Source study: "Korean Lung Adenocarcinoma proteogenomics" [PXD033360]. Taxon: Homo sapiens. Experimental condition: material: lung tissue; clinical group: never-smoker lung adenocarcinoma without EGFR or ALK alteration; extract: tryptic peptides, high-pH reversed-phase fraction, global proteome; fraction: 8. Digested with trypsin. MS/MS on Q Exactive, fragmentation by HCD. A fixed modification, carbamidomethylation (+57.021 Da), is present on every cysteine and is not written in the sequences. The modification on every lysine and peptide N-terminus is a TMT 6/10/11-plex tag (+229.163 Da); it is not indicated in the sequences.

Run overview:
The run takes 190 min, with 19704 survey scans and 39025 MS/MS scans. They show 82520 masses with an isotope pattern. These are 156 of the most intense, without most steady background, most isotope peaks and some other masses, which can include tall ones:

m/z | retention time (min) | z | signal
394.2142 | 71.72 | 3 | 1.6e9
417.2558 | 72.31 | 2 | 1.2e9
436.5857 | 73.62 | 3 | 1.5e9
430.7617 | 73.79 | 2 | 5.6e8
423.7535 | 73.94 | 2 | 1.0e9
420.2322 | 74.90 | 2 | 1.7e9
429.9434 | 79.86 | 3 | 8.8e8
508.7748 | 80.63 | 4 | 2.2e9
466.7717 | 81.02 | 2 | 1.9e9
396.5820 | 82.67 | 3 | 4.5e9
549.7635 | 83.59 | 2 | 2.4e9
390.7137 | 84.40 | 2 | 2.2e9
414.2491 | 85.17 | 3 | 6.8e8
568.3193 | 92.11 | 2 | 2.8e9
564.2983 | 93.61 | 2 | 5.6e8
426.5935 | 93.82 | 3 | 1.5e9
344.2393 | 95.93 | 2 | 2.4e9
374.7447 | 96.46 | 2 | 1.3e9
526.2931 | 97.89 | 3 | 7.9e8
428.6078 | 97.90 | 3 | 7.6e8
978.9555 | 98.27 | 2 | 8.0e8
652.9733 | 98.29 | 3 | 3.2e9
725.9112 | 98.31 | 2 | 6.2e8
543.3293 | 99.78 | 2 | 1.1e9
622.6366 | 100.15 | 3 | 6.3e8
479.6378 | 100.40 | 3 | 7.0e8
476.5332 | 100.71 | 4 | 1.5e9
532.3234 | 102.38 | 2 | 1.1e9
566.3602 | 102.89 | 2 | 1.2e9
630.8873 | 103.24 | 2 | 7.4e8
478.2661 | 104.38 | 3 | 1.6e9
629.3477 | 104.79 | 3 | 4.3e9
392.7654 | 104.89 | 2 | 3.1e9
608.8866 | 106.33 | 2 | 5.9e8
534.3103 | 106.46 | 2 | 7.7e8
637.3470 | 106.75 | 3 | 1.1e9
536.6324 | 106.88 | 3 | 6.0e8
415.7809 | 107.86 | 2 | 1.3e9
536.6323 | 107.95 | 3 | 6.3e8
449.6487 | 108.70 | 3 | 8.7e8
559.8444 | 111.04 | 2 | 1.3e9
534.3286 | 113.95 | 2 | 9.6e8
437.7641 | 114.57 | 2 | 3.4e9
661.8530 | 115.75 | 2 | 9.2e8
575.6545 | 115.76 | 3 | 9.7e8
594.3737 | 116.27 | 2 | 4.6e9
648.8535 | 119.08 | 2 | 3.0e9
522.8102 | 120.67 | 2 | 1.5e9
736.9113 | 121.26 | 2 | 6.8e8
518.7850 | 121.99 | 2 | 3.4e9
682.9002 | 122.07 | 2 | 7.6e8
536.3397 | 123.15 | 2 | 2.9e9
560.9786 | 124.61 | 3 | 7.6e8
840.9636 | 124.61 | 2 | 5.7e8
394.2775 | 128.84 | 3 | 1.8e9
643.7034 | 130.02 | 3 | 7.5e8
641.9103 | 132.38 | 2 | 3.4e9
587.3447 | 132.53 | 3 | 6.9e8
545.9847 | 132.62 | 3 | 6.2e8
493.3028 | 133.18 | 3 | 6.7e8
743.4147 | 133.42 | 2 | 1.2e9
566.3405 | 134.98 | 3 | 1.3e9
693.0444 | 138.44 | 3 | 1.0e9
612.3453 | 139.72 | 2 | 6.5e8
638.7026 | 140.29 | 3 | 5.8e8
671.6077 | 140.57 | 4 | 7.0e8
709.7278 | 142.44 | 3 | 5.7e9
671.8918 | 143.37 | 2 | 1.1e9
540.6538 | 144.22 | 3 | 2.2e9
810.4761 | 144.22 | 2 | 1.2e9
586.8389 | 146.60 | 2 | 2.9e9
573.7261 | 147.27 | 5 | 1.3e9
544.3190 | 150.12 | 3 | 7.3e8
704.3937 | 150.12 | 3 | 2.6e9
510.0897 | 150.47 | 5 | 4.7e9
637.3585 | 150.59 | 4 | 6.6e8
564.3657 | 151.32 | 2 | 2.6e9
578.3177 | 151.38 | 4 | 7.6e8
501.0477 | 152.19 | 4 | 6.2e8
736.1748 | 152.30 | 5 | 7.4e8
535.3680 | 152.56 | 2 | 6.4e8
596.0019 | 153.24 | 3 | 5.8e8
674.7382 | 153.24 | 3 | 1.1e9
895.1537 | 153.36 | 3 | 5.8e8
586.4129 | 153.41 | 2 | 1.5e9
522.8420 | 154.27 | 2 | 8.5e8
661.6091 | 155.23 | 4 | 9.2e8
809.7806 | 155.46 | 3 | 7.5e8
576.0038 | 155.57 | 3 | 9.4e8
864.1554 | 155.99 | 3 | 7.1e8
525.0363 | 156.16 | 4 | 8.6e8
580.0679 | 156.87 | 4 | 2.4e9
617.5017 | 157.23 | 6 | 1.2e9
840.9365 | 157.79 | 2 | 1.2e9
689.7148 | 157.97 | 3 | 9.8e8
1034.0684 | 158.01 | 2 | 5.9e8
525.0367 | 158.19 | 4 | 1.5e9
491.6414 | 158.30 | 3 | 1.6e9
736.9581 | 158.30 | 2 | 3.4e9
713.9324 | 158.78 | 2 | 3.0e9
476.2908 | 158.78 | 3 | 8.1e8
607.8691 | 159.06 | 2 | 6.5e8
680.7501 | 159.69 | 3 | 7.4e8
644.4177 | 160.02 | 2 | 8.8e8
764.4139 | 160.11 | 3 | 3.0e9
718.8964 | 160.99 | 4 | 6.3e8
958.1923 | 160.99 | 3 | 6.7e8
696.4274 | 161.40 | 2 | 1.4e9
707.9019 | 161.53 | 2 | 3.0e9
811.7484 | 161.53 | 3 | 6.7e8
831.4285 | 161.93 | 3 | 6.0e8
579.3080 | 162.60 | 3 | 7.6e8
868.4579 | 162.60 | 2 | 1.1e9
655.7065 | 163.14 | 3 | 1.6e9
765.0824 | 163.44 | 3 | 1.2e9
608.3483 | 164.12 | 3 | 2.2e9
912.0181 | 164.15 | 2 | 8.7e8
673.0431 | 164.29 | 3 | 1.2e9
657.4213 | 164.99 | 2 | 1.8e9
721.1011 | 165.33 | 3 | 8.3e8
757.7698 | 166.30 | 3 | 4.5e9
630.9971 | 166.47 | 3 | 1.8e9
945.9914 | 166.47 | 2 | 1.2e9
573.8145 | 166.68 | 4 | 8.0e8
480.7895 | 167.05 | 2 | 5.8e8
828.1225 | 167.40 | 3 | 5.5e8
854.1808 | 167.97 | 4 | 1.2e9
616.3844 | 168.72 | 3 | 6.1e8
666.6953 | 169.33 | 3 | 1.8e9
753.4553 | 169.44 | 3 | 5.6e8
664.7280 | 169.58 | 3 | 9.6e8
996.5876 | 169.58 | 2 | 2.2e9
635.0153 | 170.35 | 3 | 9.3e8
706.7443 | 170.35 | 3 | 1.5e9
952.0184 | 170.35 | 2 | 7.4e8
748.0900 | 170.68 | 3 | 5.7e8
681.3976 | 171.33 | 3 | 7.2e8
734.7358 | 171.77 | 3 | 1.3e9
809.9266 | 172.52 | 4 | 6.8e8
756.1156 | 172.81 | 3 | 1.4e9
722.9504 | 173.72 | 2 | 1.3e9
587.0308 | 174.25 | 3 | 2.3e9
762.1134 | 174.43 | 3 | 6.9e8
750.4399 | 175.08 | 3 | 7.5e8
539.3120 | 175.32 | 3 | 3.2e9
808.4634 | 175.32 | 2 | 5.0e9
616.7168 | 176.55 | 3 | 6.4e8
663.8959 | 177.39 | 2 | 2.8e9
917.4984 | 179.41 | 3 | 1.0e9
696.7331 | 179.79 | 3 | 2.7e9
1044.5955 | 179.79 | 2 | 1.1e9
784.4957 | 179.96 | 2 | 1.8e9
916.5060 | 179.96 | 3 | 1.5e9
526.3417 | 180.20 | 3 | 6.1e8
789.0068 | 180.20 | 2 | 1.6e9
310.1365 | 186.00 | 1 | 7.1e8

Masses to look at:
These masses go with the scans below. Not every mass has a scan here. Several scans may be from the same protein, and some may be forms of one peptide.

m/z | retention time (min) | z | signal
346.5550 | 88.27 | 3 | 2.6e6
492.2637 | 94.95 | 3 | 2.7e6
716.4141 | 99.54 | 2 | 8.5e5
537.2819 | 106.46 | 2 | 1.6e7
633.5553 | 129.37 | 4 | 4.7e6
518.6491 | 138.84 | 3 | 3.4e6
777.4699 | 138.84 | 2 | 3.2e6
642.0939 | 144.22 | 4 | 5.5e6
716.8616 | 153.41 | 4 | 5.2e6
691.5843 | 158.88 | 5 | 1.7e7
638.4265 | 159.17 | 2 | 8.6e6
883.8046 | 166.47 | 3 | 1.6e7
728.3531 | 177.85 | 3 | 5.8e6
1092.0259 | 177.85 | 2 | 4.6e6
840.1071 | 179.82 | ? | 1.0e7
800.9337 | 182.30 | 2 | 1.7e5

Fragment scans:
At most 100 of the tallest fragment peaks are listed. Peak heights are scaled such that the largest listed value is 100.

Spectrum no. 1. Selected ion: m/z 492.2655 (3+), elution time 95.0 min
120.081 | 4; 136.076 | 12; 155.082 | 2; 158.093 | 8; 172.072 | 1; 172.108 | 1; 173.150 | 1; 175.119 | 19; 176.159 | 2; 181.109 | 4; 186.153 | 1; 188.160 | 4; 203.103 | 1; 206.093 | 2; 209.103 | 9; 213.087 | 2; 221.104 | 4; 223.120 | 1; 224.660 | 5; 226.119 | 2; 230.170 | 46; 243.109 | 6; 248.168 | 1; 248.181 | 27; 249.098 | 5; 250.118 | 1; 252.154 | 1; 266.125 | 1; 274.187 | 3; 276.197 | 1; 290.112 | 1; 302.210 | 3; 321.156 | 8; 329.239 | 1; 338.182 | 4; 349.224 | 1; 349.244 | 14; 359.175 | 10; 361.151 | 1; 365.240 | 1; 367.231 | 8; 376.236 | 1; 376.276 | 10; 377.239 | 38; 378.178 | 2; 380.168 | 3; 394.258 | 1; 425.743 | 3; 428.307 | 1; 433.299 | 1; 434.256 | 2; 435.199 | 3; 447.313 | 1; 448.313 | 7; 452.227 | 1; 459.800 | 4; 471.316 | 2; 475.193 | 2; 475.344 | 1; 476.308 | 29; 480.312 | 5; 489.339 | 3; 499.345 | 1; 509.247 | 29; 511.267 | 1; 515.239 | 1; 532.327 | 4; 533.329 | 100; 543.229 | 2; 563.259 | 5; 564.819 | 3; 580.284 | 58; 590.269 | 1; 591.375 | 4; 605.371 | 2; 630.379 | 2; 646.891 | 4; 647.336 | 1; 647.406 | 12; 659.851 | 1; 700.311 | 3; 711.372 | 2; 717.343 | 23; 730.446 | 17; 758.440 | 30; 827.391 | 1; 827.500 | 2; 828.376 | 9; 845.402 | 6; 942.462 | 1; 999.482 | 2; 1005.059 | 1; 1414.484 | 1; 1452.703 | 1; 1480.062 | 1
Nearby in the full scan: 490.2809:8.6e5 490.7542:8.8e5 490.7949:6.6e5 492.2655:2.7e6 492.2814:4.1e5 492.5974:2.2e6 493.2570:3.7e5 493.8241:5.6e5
Match: FVGPQHAGNYR (near certain)
Protein: Alpha-1B-glycoprotein (A1BG, P04217)
Marked peaks: 175.119 y1 +R; 338.182 y2 +Y; 452.227 y3 +N; 509.247 y4 +G; 580.284 y5 +A; 717.343 y6 +H; 359.175 y6++; 845.402 y7 +Q; 942.462 y8 +P; 999.482 y9 +G; 377.239 b1 +F; 476.308 b2 +V; 533.329 b3 +G; 630.379 b4 +P; 758.440 b5 +Q; 158.093 y1-NH3; 321.156 y2-NH3; 435.199 y3-NH3; 563.259 y5-NH3; 700.311 y6-NH3; 828.376 y7-NH3; 349.244 a1; 448.313 a2; 730.446 a5; 155.082 GP internal; 172.072 GN internal; 181.109 HA-CO internal; 209.103 HA internal; 226.119 PQ internal; 243.109 AGN internal; 266.125 QH internal; 380.168 HAGN internal; 120.081 immonium F; 136.076 immonium Y; 230.170 cleaved tag

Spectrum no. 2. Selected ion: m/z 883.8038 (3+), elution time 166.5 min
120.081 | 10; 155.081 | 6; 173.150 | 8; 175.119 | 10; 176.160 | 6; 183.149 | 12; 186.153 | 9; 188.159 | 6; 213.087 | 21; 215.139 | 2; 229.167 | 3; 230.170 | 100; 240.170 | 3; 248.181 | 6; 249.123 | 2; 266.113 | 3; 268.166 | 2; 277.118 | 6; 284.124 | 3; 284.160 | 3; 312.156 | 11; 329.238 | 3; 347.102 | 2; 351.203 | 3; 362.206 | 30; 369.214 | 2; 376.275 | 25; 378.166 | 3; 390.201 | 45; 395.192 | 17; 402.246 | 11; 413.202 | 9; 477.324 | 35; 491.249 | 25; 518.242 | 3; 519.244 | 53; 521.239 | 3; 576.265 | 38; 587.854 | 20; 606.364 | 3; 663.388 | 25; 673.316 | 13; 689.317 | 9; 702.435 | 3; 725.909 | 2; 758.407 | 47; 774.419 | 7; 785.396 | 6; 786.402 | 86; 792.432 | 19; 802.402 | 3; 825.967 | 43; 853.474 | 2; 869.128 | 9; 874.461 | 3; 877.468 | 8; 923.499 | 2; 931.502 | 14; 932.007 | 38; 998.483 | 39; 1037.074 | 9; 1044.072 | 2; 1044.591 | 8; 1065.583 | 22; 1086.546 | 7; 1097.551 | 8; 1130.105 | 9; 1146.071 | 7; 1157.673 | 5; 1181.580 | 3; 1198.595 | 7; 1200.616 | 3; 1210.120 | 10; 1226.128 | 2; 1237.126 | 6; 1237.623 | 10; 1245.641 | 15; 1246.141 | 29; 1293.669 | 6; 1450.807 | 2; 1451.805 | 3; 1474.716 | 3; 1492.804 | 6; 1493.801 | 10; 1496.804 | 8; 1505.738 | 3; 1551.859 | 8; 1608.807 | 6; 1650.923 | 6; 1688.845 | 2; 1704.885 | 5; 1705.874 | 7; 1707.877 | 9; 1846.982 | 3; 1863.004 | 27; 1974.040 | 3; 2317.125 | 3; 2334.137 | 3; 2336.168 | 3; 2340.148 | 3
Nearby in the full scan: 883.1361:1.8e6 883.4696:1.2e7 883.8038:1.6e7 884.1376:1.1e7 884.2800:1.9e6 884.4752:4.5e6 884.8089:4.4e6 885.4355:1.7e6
Match: CEGPIPDVTFELLREGETK via the M+1 peak (near certain)
Protein: Alpha-1B-glycoprotein (A1BG, P04217)
Marked peaks: 376.275 y1 +K; 477.324 y2 +T; 606.364 y3 +E; 663.388 y4 +G; 792.432 y5 +E; 587.854 y8++ +LLR; 1450.807 y10 +FE; 725.909 y10++; 1551.859 y11 +T; 1650.923 y12 +V; 825.967 y12++; 1863.004 y14 +PD; 932.007 y14++; 1037.074 y16++ +PI; 1065.583 y17++ +G; 1130.105 y18++ +E; 390.201 b1 +C; 519.244 b2 +E; 576.265 b3 +G; 673.316 b4 +P; 786.402 b5 +I; 998.483 b7 +PD; 1097.551 b8 +V; 1198.595 b9 +T; 1474.716 b11 +FE; 1086.546 b17++; 774.419 y5-H2O; 931.502 y6-NH3; 1044.591 y7-NH3; 1157.673 y8-NH3; 923.499 y14-NH3++; 362.206 a1; 491.249 a2; 758.407 a5; 877.468 precursor-H2O+++; 155.081 GP internal; 213.087 PD internal; 249.123 TF internal; 266.113 EGP-H2O internal; 268.166 GPI internal; 277.118 FE internal; 284.124 EGP internal; 312.156 PDV internal; 378.166 TFE internal; 413.202 PDVT internal; 689.317 PDVTFE internal; 120.081 immonium F; 230.170 cleaved tag; 1451.805 y10 M+1

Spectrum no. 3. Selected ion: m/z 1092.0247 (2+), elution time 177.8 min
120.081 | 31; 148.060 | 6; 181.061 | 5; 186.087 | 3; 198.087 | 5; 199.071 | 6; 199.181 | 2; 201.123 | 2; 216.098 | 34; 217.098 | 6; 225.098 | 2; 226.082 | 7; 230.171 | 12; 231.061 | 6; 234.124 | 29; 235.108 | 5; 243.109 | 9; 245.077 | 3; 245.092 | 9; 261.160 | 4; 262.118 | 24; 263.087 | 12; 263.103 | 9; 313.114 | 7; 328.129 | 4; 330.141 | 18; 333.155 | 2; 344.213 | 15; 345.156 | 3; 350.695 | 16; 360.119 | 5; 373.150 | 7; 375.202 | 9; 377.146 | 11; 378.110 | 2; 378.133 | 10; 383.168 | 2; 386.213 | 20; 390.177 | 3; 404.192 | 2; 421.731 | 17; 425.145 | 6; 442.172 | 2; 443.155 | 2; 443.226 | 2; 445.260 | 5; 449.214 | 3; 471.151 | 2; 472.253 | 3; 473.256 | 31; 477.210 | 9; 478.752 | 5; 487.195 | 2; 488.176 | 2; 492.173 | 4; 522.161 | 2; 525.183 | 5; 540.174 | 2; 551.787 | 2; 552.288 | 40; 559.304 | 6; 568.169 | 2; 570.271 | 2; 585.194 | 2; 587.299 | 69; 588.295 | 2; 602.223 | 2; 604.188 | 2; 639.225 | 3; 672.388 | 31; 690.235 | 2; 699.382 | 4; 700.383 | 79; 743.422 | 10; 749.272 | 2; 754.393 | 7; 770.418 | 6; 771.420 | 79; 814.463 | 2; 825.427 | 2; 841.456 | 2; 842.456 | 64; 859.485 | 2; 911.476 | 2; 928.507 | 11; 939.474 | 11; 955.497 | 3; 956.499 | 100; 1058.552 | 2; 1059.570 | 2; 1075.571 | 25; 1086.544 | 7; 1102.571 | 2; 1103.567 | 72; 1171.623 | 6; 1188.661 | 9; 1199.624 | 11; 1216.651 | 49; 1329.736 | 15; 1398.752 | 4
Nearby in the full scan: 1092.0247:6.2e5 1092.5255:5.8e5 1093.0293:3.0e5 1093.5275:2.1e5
Match: NENLAANFLLSQNFDDE (near certain)
Protein: UV excision repair protein RAD23 homolog A (RAD23A, P54725)
Marked peaks: 148.060 y1 +E; 263.087 y2 +D; 525.183 y4 +FD; 639.225 y5 +N; 344.213 b1 +N; 473.256 b2 +E; 587.299 b3 +N; 700.383 b4 +L; 771.420 b5 +A; 842.456 b6 +A; 956.499 b7 +N; 1103.567 b8 +F; 1216.651 b9 +L; 1329.736 b10 +L; 245.077 y2-H2O; 749.272 y6-H2O; 570.271 b3-NH3; 754.393 b5-NH3; 825.427 b6-NH3; 939.474 b7-NH3; 1086.544 b8-NH3; 1199.624 b9-NH3; 1398.752 b11-H2O; 445.260 a2; 559.304 a3; 672.388 a4; 743.422 a5; 814.463 a6; 928.507 a7; 1075.571 a8; 1188.661 a9; 186.087 AN internal; 198.087 SQ-H2O internal; 201.123 LS internal; 216.098 SQ internal; 231.061 DD internal; 234.124 NF-CO internal; 235.108 FD-CO internal; 243.109 QN internal; 261.160 FL internal; 262.118 NF internal; 263.103 FD internal; 330.141 SQN internal; 333.155 ANF internal; 375.202 NFL internal; 377.146 NFD internal; 390.177 QNF internal; 404.192 AANF internal; 443.226 LSQN internal; 477.210 SQNF internal; 492.173 NFDD internal; 120.081 immonium F; 230.171 cleaved tag

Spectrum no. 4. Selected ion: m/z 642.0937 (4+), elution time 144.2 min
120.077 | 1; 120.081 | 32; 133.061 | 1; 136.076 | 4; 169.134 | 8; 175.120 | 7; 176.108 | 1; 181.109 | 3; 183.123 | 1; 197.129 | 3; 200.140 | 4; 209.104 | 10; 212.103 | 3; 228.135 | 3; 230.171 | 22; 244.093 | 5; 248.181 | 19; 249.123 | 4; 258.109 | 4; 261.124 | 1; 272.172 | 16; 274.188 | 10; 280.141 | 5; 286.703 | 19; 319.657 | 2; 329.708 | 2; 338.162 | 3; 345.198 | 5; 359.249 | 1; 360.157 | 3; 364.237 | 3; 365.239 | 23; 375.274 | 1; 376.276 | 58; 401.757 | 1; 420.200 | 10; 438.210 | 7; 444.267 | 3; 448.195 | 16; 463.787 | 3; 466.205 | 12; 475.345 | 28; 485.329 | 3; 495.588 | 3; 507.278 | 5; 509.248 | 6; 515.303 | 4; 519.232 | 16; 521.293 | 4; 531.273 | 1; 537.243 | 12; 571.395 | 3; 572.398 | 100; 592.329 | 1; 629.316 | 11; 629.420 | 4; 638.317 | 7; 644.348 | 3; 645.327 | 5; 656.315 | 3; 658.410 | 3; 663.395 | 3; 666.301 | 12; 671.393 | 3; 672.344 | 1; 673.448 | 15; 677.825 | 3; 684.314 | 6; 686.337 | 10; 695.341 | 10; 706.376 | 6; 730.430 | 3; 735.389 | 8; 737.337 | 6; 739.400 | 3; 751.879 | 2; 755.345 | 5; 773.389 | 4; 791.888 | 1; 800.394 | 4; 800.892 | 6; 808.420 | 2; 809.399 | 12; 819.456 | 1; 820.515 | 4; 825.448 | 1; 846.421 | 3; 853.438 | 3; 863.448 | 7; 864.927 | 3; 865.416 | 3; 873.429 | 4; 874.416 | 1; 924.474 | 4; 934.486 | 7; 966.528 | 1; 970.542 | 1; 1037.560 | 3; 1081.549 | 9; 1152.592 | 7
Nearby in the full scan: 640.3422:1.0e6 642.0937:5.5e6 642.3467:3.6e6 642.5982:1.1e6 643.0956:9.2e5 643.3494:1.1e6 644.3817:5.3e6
Match: EGAAHAFAQYNLDQFTPVK (very likely)
Protein: F-actin-capping protein subunit alpha-2 (CAPZA2, P47755)
Marked peaks: 376.276 y1 +K; 475.345 y2 +V; 572.398 y3 +P; 286.703 y3++; 673.448 y4 +T; 820.515 y5 +F; 638.317 b10++; 695.341 b11++ +N; 751.879 b12++ +L; 809.399 b13++ +D; 873.429 b14++ +Q; 359.249 y1-NH3; 401.757 y5-H2O++; 629.316 b10-H2O++; 686.337 b11-H2O++; 800.394 b13-H2O++; 800.892 b13-NH3++; 169.134 PV-CO internal; 181.109 AH-CO internal; 197.129 PV internal; 200.140 NL-CO internal; 209.104 AH internal; 228.135 NL internal; 244.093 DQ internal; 249.123 FT internal; 280.141 AAH internal; 120.081 immonium F; 136.076 immonium Y; 230.171 cleaved tag

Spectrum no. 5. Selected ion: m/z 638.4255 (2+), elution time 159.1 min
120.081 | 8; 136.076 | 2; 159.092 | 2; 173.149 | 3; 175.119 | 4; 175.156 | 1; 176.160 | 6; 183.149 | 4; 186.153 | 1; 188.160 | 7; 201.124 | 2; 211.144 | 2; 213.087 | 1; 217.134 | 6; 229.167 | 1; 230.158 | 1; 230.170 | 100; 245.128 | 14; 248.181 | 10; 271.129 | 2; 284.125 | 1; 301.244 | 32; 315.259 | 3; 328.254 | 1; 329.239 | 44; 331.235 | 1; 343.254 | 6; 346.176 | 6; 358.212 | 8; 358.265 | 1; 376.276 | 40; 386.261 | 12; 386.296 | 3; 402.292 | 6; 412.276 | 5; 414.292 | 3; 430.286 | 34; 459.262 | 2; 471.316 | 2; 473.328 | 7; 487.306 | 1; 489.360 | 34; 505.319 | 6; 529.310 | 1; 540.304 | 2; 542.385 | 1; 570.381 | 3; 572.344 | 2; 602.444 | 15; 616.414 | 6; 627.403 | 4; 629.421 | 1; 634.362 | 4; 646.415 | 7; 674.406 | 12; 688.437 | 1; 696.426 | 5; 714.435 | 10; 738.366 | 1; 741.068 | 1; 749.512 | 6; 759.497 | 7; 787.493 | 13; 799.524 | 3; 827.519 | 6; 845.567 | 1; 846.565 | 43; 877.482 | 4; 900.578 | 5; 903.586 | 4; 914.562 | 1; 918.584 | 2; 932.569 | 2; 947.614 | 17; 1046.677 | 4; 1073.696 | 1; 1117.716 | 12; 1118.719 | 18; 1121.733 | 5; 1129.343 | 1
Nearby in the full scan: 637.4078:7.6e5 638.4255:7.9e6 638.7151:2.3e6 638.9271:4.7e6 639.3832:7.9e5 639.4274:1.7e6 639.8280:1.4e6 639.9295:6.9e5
Match: VTPFILK (near certain)
Protein: Mitochondrial import receptor subunit TOM5 homolog (TOMM5, Q8N4H5)
Marked peaks: 376.276 y1 +K; 489.360 y2 +L; 602.444 y3 +I; 749.512 y4 +F; 846.565 y5 +P; 947.614 y6 +T; 329.239 b1 +V; 430.286 b2 +T; 674.406 b4 +PF; 787.493 b5 +I; 900.578 b6 +L; 358.265 y1-H2O; 412.276 b2-H2O; 301.244 a1; 402.292 a2; 646.415 a4; 759.497 a5; 629.421 precursor-H2O++; 217.134 PF-CO internal; 245.128 PF internal; 346.176 TPF internal; 358.212 PFI internal; 459.262 TPFI internal; 120.081 immonium F; 230.170 cleaved tag
Further peaks fit a co-eluting peptide: IAGVGSLPLSGVEEK (3+, m/z 638.72): 414.292 b2; 471.316 b3; 505.319 y2; 570.381 b4; 627.403 b5; 634.362 y3; 714.435 b6; 827.519 b7; 877.482 y6

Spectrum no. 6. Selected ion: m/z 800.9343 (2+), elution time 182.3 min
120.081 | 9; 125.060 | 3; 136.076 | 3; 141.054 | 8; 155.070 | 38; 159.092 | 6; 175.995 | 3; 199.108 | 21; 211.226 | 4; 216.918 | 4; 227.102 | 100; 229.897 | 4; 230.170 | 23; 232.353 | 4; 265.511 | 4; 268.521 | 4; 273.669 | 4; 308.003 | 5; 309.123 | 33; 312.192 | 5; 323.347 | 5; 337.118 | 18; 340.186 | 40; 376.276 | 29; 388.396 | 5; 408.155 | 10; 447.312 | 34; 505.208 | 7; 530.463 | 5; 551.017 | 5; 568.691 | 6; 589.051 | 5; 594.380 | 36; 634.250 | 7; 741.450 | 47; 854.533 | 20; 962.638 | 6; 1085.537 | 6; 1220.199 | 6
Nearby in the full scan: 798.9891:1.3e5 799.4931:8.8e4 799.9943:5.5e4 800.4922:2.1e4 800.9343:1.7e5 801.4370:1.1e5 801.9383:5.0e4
Match: no confident match

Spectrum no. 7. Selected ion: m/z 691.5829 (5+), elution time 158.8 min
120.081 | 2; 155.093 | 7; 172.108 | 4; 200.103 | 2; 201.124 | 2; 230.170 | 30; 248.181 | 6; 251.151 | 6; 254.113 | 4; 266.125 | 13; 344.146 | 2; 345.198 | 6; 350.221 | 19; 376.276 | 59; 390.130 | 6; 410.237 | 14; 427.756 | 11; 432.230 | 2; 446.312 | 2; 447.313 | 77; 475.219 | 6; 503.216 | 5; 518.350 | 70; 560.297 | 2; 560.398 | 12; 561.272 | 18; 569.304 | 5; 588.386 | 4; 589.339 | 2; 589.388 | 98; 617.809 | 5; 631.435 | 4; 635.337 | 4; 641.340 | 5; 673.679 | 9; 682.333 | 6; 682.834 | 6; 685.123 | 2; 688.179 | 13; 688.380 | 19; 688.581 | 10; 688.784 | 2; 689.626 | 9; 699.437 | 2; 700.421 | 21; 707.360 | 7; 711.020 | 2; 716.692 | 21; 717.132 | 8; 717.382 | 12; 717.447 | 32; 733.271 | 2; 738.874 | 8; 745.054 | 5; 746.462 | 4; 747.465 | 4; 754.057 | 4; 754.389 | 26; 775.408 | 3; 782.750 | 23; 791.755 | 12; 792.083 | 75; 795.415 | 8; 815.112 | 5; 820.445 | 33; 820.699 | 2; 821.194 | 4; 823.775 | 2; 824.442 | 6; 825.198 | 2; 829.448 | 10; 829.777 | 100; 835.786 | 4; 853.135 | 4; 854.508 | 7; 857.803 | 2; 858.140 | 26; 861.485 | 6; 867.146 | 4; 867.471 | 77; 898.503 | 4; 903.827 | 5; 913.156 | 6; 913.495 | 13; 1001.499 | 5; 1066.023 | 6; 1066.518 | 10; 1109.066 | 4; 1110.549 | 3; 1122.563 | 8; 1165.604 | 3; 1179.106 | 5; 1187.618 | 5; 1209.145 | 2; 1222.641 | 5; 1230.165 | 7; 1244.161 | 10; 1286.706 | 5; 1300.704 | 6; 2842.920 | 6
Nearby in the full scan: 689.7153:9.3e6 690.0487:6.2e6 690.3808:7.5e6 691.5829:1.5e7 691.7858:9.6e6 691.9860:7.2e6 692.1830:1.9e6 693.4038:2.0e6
Match: DSEITSTRDELLSARDEILLLHQAAAK (near certain)
Protein: Sarcolemmal membrane-associated protein (SLMAP, Q14BN4)
Marked peaks: 376.276 y1 +K; 447.313 y2 +A; 518.350 y3 +A; 589.388 y4 +A; 717.447 y5 +Q; 854.508 y6 +H; 427.756 y6++; 345.198 b1 +D; 432.230 b2 +S; 561.272 b3 +E; 775.408 b5 +IT; 560.297 b8++ +STR; 617.809 b9++ +D; 682.333 b10++ +E; 738.874 b11++ +L; 795.415 b12++ +L; 635.337 b15+++ +SAR; 673.679 b16+++ +D; 716.692 b17+++ +E; 754.389 b18+++ +I; 1187.618 b19++ +L; 792.083 b19+++; 1244.161 b20++ +L; 829.777 b20+++; 1300.704 b21++ +L; 867.471 b21+++; 913.156 b22+++ +H; 700.421 y5-NH3; 1001.499 b16-NH3++; 1066.023 b17-NH3++; 1122.563 b18-NH3++; 1179.106 b19-NH3++; 688.179 precursor-NH3^5; 172.108 QA-CO internal; 200.103 QA internal; 201.124 LS internal; 251.151 LH internal; 266.125 HQ internal; 230.170 cleaved tag; 682.834 b10++ M+1; 688.380 precursor-NH3^5 M+1; 688.581 precursor-NH3^5 M+2; 688.784 precursor-NH3^5 M+3; 913.495 b22+++ M+1; 1066.518 b17-NH3++ M+1

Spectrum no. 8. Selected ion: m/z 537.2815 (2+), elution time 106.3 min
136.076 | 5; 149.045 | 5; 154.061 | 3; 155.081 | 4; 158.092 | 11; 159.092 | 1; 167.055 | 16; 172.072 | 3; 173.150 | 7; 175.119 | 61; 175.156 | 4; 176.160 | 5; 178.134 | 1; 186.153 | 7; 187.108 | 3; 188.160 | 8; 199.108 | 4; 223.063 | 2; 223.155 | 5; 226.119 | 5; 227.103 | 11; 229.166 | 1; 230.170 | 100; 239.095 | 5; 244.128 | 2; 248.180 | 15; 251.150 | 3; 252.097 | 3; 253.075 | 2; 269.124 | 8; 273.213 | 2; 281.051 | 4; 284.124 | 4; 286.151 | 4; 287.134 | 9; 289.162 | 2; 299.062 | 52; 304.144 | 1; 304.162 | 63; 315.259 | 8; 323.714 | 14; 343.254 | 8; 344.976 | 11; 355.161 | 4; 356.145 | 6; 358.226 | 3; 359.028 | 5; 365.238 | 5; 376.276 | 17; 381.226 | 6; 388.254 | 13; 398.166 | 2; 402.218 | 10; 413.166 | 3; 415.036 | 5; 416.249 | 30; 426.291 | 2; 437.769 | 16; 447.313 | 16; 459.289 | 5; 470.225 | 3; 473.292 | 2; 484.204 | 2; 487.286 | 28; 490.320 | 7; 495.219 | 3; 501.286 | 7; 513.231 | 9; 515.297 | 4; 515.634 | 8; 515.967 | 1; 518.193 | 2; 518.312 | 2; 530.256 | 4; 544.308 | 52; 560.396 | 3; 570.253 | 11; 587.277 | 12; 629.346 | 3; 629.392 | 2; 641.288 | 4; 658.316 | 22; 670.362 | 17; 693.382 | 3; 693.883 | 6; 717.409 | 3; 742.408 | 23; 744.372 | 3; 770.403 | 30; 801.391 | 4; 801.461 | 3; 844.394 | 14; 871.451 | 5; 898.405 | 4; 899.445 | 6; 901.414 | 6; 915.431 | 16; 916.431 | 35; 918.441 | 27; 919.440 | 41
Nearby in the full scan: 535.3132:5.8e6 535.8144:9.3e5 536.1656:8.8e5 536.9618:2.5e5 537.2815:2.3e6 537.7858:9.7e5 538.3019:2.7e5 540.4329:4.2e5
Match: WAGPEER (near certain)
Protein: GTPase IMAP family member 1 (GIMAP1, Q8WWP7)
Marked peaks: 175.119 y1 +R; 304.162 y2 +E; 530.256 y4 +PE; 587.277 y5 +G; 658.316 y6 +A; 416.249 b1 +W; 487.286 b2 +A; 544.308 b3 +G; 770.403 b5 +PE; 899.445 b6 +E; 158.092 y1-NH3; 286.151 y2-H2O; 287.134 y2-NH3; 513.231 y4-NH3; 570.253 y5-NH3; 641.288 y6-NH3; 388.254 a1; 459.289 a2; 742.408 a5; 871.451 a6; 226.119 AGP internal; 284.124 GPE internal; 355.161 AGPE internal; 356.145 PEE internal; 413.166 GPEE internal; 159.092 immonium W; 230.170 cleaved tag

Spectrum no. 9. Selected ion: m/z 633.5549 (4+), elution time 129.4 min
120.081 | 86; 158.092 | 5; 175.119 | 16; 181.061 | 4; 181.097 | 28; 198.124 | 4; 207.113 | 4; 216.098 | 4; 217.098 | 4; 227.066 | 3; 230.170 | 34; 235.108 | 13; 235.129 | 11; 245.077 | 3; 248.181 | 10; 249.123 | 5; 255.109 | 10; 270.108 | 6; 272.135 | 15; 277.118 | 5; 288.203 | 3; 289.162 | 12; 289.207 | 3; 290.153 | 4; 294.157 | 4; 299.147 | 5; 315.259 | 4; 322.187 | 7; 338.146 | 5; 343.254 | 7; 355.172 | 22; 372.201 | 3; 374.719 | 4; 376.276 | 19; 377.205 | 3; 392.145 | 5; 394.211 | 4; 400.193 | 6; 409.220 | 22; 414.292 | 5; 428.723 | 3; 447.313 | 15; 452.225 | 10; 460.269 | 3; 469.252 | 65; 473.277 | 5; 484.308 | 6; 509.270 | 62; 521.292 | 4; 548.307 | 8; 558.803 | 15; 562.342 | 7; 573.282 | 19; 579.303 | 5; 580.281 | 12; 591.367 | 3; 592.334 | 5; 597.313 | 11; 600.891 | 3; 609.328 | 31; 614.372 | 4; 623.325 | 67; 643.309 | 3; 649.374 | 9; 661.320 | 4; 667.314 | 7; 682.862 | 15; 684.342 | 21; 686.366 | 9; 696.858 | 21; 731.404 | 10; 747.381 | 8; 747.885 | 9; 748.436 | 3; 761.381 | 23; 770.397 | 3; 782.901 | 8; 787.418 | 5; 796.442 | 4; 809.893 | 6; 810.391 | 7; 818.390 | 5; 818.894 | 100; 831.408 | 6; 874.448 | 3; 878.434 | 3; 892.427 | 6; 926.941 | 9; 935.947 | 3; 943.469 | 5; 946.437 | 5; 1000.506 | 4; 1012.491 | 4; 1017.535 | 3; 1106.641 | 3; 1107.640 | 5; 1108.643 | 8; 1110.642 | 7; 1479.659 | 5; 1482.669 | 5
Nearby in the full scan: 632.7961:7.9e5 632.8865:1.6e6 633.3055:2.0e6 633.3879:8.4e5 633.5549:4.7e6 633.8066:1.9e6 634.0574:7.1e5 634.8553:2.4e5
Match: SGFARPGDVEFEDFSQPM(+15.99)NR (very likely)
Protein: Cdc42-interacting protein 4 (TRIP10, Q15642)
Marked peaks: 175.119 y1 +R; 289.162 y2 +N; 521.292 b3 +SGF; 592.334 b4 +A; 748.436 b5 +R; 374.719 b5++; 1017.535 b8 +PGD; 509.270 b8++; 558.803 b9++ +V; 623.325 b10++ +E; 696.858 b11++ +F; 761.381 b12++ +E; 818.894 b13++ +D; 892.427 b14++ +F; 935.947 b15++ +S; 158.092 y1-NH3; 272.135 y2-NH3; 372.201 y3-CH4SO; 469.252 y4-CH4SO; 597.313 y5-CH4SO; 684.342 y6-CH4SO; 831.408 y7-CH4SO; 946.437 y8-CH4SO; 731.404 b5-NH3; 1000.506 b8-NH3; 809.893 b13-H2O++; 926.941 b15-H2O++; 289.207 a1; 207.113 FS-CO internal; 216.098 SQ internal; 217.098 FS-H2O internal; 227.066 ED-H2O internal; 235.108 FS internal; 245.077 ED internal; 249.123 EF-CO internal; 270.108 PGD internal; 277.118 EF internal; 392.145 FED internal; 120.081 immonium F; 230.170 cleaved tag; 810.391 b13-H2O++ M+1

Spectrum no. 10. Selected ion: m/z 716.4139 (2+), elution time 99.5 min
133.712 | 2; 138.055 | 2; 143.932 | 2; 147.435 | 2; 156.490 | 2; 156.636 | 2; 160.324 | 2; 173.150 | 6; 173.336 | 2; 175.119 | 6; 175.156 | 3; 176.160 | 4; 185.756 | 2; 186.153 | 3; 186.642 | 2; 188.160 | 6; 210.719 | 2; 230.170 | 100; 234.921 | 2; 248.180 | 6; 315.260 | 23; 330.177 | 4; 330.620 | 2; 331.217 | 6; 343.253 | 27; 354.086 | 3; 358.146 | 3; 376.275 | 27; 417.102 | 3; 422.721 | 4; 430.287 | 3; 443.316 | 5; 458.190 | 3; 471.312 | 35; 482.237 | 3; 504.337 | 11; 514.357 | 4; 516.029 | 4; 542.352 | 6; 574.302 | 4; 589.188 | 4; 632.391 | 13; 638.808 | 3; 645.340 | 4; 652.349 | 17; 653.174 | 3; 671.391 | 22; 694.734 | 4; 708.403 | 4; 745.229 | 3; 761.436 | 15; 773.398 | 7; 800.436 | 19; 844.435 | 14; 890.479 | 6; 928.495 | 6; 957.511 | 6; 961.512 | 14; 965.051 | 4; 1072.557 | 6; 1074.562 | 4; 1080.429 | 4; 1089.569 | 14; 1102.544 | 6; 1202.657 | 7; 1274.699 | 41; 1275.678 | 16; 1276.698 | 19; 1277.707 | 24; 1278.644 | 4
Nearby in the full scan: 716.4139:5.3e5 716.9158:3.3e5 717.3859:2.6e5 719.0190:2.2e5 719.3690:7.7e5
Match: LQAEEQQK (near certain)
Protein: Vang-like protein 1 (VANGL1, Q8TAA9)
Marked peaks: 376.275 y1 +K; 504.337 y2 +Q; 632.391 y3 +Q; 761.436 y4 +E; 890.479 y5 +E; 961.512 y6 +A; 1089.569 y7 +Q; 343.253 b1 +L; 471.312 b2 +Q; 542.352 b3 +A; 671.391 b4 +E; 800.436 b5 +E; 928.495 b6 +Q; 1072.557 y7-NH3; 315.260 a1; 443.316 a2; 514.357 a3; 458.190 QAEE internal; 230.170 cleaved tag

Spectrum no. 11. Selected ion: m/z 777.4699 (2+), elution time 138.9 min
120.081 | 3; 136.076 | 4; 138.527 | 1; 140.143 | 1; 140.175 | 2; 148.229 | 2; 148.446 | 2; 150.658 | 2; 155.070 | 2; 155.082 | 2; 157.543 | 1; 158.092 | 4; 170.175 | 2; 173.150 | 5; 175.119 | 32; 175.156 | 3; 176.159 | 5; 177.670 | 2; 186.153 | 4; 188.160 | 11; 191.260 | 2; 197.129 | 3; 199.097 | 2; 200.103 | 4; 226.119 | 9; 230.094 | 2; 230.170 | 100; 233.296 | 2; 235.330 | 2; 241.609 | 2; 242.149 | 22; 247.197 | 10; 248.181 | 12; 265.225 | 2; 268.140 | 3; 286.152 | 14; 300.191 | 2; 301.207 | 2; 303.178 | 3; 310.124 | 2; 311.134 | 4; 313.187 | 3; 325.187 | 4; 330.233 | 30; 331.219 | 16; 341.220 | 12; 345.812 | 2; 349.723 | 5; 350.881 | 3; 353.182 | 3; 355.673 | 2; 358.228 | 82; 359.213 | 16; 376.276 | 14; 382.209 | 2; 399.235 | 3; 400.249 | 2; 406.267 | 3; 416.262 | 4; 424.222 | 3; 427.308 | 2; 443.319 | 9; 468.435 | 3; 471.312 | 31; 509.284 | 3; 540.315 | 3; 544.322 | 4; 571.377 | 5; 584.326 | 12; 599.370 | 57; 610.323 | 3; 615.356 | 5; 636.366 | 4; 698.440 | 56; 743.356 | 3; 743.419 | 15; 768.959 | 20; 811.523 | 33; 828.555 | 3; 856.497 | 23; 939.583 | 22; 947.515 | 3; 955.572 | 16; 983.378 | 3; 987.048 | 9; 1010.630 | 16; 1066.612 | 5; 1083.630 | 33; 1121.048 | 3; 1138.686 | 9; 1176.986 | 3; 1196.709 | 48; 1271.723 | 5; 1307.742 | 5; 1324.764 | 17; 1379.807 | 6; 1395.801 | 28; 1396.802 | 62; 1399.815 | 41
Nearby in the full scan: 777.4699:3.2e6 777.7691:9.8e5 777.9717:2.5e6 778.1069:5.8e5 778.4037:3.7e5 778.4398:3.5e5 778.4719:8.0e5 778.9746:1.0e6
Match: QIQVLQAQLQR (near certain)
Protein: Sarcolemmal membrane-associated protein (SLMAP, Q14BN4)
Marked peaks: 175.119 y1 +R; 303.178 y2 +Q; 416.262 y3 +L; 544.322 y4 +Q; 615.356 y5 +A; 743.419 y6 +Q; 856.497 y7 +L; 955.572 y8 +V; 1083.630 y9 +Q; 1196.709 y10 +I; 358.228 b1 +Q; 471.312 b2 +I; 599.370 b3 +Q; 698.440 b4 +V; 811.523 b5 +L; 939.583 b6 +Q; 1010.630 b7 +A; 1138.686 b8 +Q; 1379.807 b10 +LQ; 158.092 y1-NH3; 286.152 y2-NH3; 399.235 y3-NH3; 1066.612 y9-NH3; 330.233 a1; 443.319 a2; 571.377 a3; 768.959 precursor-NH3++; 200.103 QA internal; 242.149 IQ internal; 313.187 LQA internal; 341.220 IQV internal; 230.170 cleaved tag

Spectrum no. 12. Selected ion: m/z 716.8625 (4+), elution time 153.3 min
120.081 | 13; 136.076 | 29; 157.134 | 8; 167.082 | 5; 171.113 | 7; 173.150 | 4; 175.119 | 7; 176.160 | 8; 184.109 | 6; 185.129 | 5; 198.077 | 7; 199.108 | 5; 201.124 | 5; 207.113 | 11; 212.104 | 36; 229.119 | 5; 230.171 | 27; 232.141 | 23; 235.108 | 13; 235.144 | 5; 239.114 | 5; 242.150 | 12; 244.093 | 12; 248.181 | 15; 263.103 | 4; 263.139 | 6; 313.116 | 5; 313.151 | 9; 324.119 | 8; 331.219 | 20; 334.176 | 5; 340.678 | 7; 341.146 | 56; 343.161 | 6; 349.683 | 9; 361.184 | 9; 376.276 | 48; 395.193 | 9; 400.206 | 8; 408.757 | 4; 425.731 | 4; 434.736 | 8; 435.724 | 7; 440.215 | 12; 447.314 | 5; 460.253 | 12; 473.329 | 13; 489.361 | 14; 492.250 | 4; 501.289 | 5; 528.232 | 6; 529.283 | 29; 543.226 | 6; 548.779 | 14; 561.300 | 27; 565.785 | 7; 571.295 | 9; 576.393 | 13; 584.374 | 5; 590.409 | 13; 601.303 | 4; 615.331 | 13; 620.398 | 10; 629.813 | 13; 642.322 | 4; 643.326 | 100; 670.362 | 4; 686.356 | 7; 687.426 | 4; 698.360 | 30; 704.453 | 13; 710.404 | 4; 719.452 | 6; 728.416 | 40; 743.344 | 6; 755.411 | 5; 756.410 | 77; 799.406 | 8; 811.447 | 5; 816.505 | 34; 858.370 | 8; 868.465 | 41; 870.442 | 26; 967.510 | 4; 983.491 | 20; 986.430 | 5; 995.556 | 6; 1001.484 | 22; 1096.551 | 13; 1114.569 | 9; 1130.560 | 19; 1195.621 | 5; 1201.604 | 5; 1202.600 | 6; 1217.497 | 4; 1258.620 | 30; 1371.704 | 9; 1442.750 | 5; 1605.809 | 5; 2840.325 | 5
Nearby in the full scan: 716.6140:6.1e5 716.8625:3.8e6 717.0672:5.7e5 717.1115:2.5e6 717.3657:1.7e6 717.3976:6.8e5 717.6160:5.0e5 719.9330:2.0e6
Match: M(+15.99)SENIPNEVYALGAFDGLHTVEGR (very likely)
Protein: Pantetheinase (VNN1, O95497)
Marked peaks: 175.119 y1 +R; 232.141 y2 +G; 361.184 y3 +E; 460.253 y4 +V; 561.300 y5 +T; 698.360 y6 +H; 349.683 y6++; 811.447 y7 +L; 868.465 y8 +G; 434.736 y8++; 983.491 y9 +D; 492.250 y9++; 1130.560 y10 +F; 565.785 y10++; 1201.604 y11 +A; 601.303 y11++; 1258.620 y12 +G; 629.813 y12++; 1371.704 y13 +L; 686.356 y13++; 1442.750 y14 +A; 1605.809 y15 +Y; 340.678 y6-H2O++; 425.731 y8-H2O++; 529.283 b3-CH4SO; 643.326 b4-CH4SO; 756.410 b5-CH4SO; 967.510 b7-CH4SO; 1096.551 b8-CH4SO; 1195.621 b9-CH4SO; 242.150 ALG internal; 334.176 VYA internal; 341.146 PNE internal; 343.161 NEV internal; 440.215 PNEV internal; 120.081 immonium F; 136.076 immonium Y; 230.171 cleaved tag; 1202.600 y11 M+1

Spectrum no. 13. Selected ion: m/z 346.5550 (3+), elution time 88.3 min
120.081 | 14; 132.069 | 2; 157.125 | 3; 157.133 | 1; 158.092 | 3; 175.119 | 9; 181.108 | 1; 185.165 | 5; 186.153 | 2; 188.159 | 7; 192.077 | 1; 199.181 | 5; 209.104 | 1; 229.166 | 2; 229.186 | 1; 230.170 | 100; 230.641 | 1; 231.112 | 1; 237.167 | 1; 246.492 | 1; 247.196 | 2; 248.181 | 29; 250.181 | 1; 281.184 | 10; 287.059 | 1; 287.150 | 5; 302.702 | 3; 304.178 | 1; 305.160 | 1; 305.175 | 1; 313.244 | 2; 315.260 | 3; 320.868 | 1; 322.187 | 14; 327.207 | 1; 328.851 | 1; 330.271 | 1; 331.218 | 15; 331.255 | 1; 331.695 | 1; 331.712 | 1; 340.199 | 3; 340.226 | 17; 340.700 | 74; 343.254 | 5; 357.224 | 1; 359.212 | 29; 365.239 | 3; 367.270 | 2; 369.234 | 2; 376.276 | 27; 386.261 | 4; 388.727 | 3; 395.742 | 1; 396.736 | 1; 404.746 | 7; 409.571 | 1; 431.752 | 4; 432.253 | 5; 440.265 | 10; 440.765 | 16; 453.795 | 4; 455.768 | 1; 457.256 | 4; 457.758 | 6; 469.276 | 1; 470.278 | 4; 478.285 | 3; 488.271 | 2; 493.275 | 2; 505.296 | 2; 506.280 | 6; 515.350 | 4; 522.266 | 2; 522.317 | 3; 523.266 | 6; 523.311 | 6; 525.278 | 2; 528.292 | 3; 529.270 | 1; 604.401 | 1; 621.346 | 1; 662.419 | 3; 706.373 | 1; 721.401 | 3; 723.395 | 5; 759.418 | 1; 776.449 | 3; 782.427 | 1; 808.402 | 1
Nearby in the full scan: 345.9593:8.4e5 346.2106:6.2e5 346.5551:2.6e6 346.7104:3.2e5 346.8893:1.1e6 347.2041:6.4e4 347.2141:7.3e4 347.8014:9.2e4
Match: unassigned

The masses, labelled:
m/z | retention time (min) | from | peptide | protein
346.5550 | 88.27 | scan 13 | unknown | -
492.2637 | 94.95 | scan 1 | FVGPQHAGNYR | A1BG
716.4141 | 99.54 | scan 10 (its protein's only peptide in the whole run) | LQAEEQQK | VANGL1 (rests on one peptide)
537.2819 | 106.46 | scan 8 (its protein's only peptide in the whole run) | WAGPEER | GIMAP1 (rests on one peptide)
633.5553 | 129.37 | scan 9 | SGFARPGDVEFEDFSQPM(+15.99)NR | TRIP10
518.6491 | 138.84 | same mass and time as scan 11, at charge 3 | QIQVLQAQLQR | SLMAP
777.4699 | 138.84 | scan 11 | QIQVLQAQLQR | SLMAP
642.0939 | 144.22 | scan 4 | EGAAHAFAQYNLDQFTPVK | CAPZA2
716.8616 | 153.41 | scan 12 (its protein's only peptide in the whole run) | M(+15.99)SENIPNEVYALGAFDGLHTVEGR | VNN1 (rests on one peptide)
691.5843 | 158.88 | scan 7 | DSEITSTRDELLSARDEILLLHQAAAK | SLMAP
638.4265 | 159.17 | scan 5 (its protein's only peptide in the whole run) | VTPFILK | TOMM5 (rests on one peptide)
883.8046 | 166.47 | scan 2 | CEGPIPDVTFELLREGETK via the M+1 peak | A1BG
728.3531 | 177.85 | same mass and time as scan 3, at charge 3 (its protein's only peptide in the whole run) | NENLAANFLLSQNFDDE | RAD23A (rests on one peptide)
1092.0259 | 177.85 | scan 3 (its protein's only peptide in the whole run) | NENLAANFLLSQNFDDE | RAD23A (rests on one peptide)
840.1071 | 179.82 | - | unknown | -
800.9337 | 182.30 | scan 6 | unknown | -

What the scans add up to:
- Scans 1 and 2: 2 peptides of Alpha-1B-glycoprotein (A1BG, P04217). These scans cover residues 423-441 and 459-469 of its 495 residues.
- Scans 7 and 11: 2 peptides of Sarcolemmal membrane-associated protein (SLMAP, Q14BN4). These scans cover residues 544-554 and 567-593 of its 828 residues.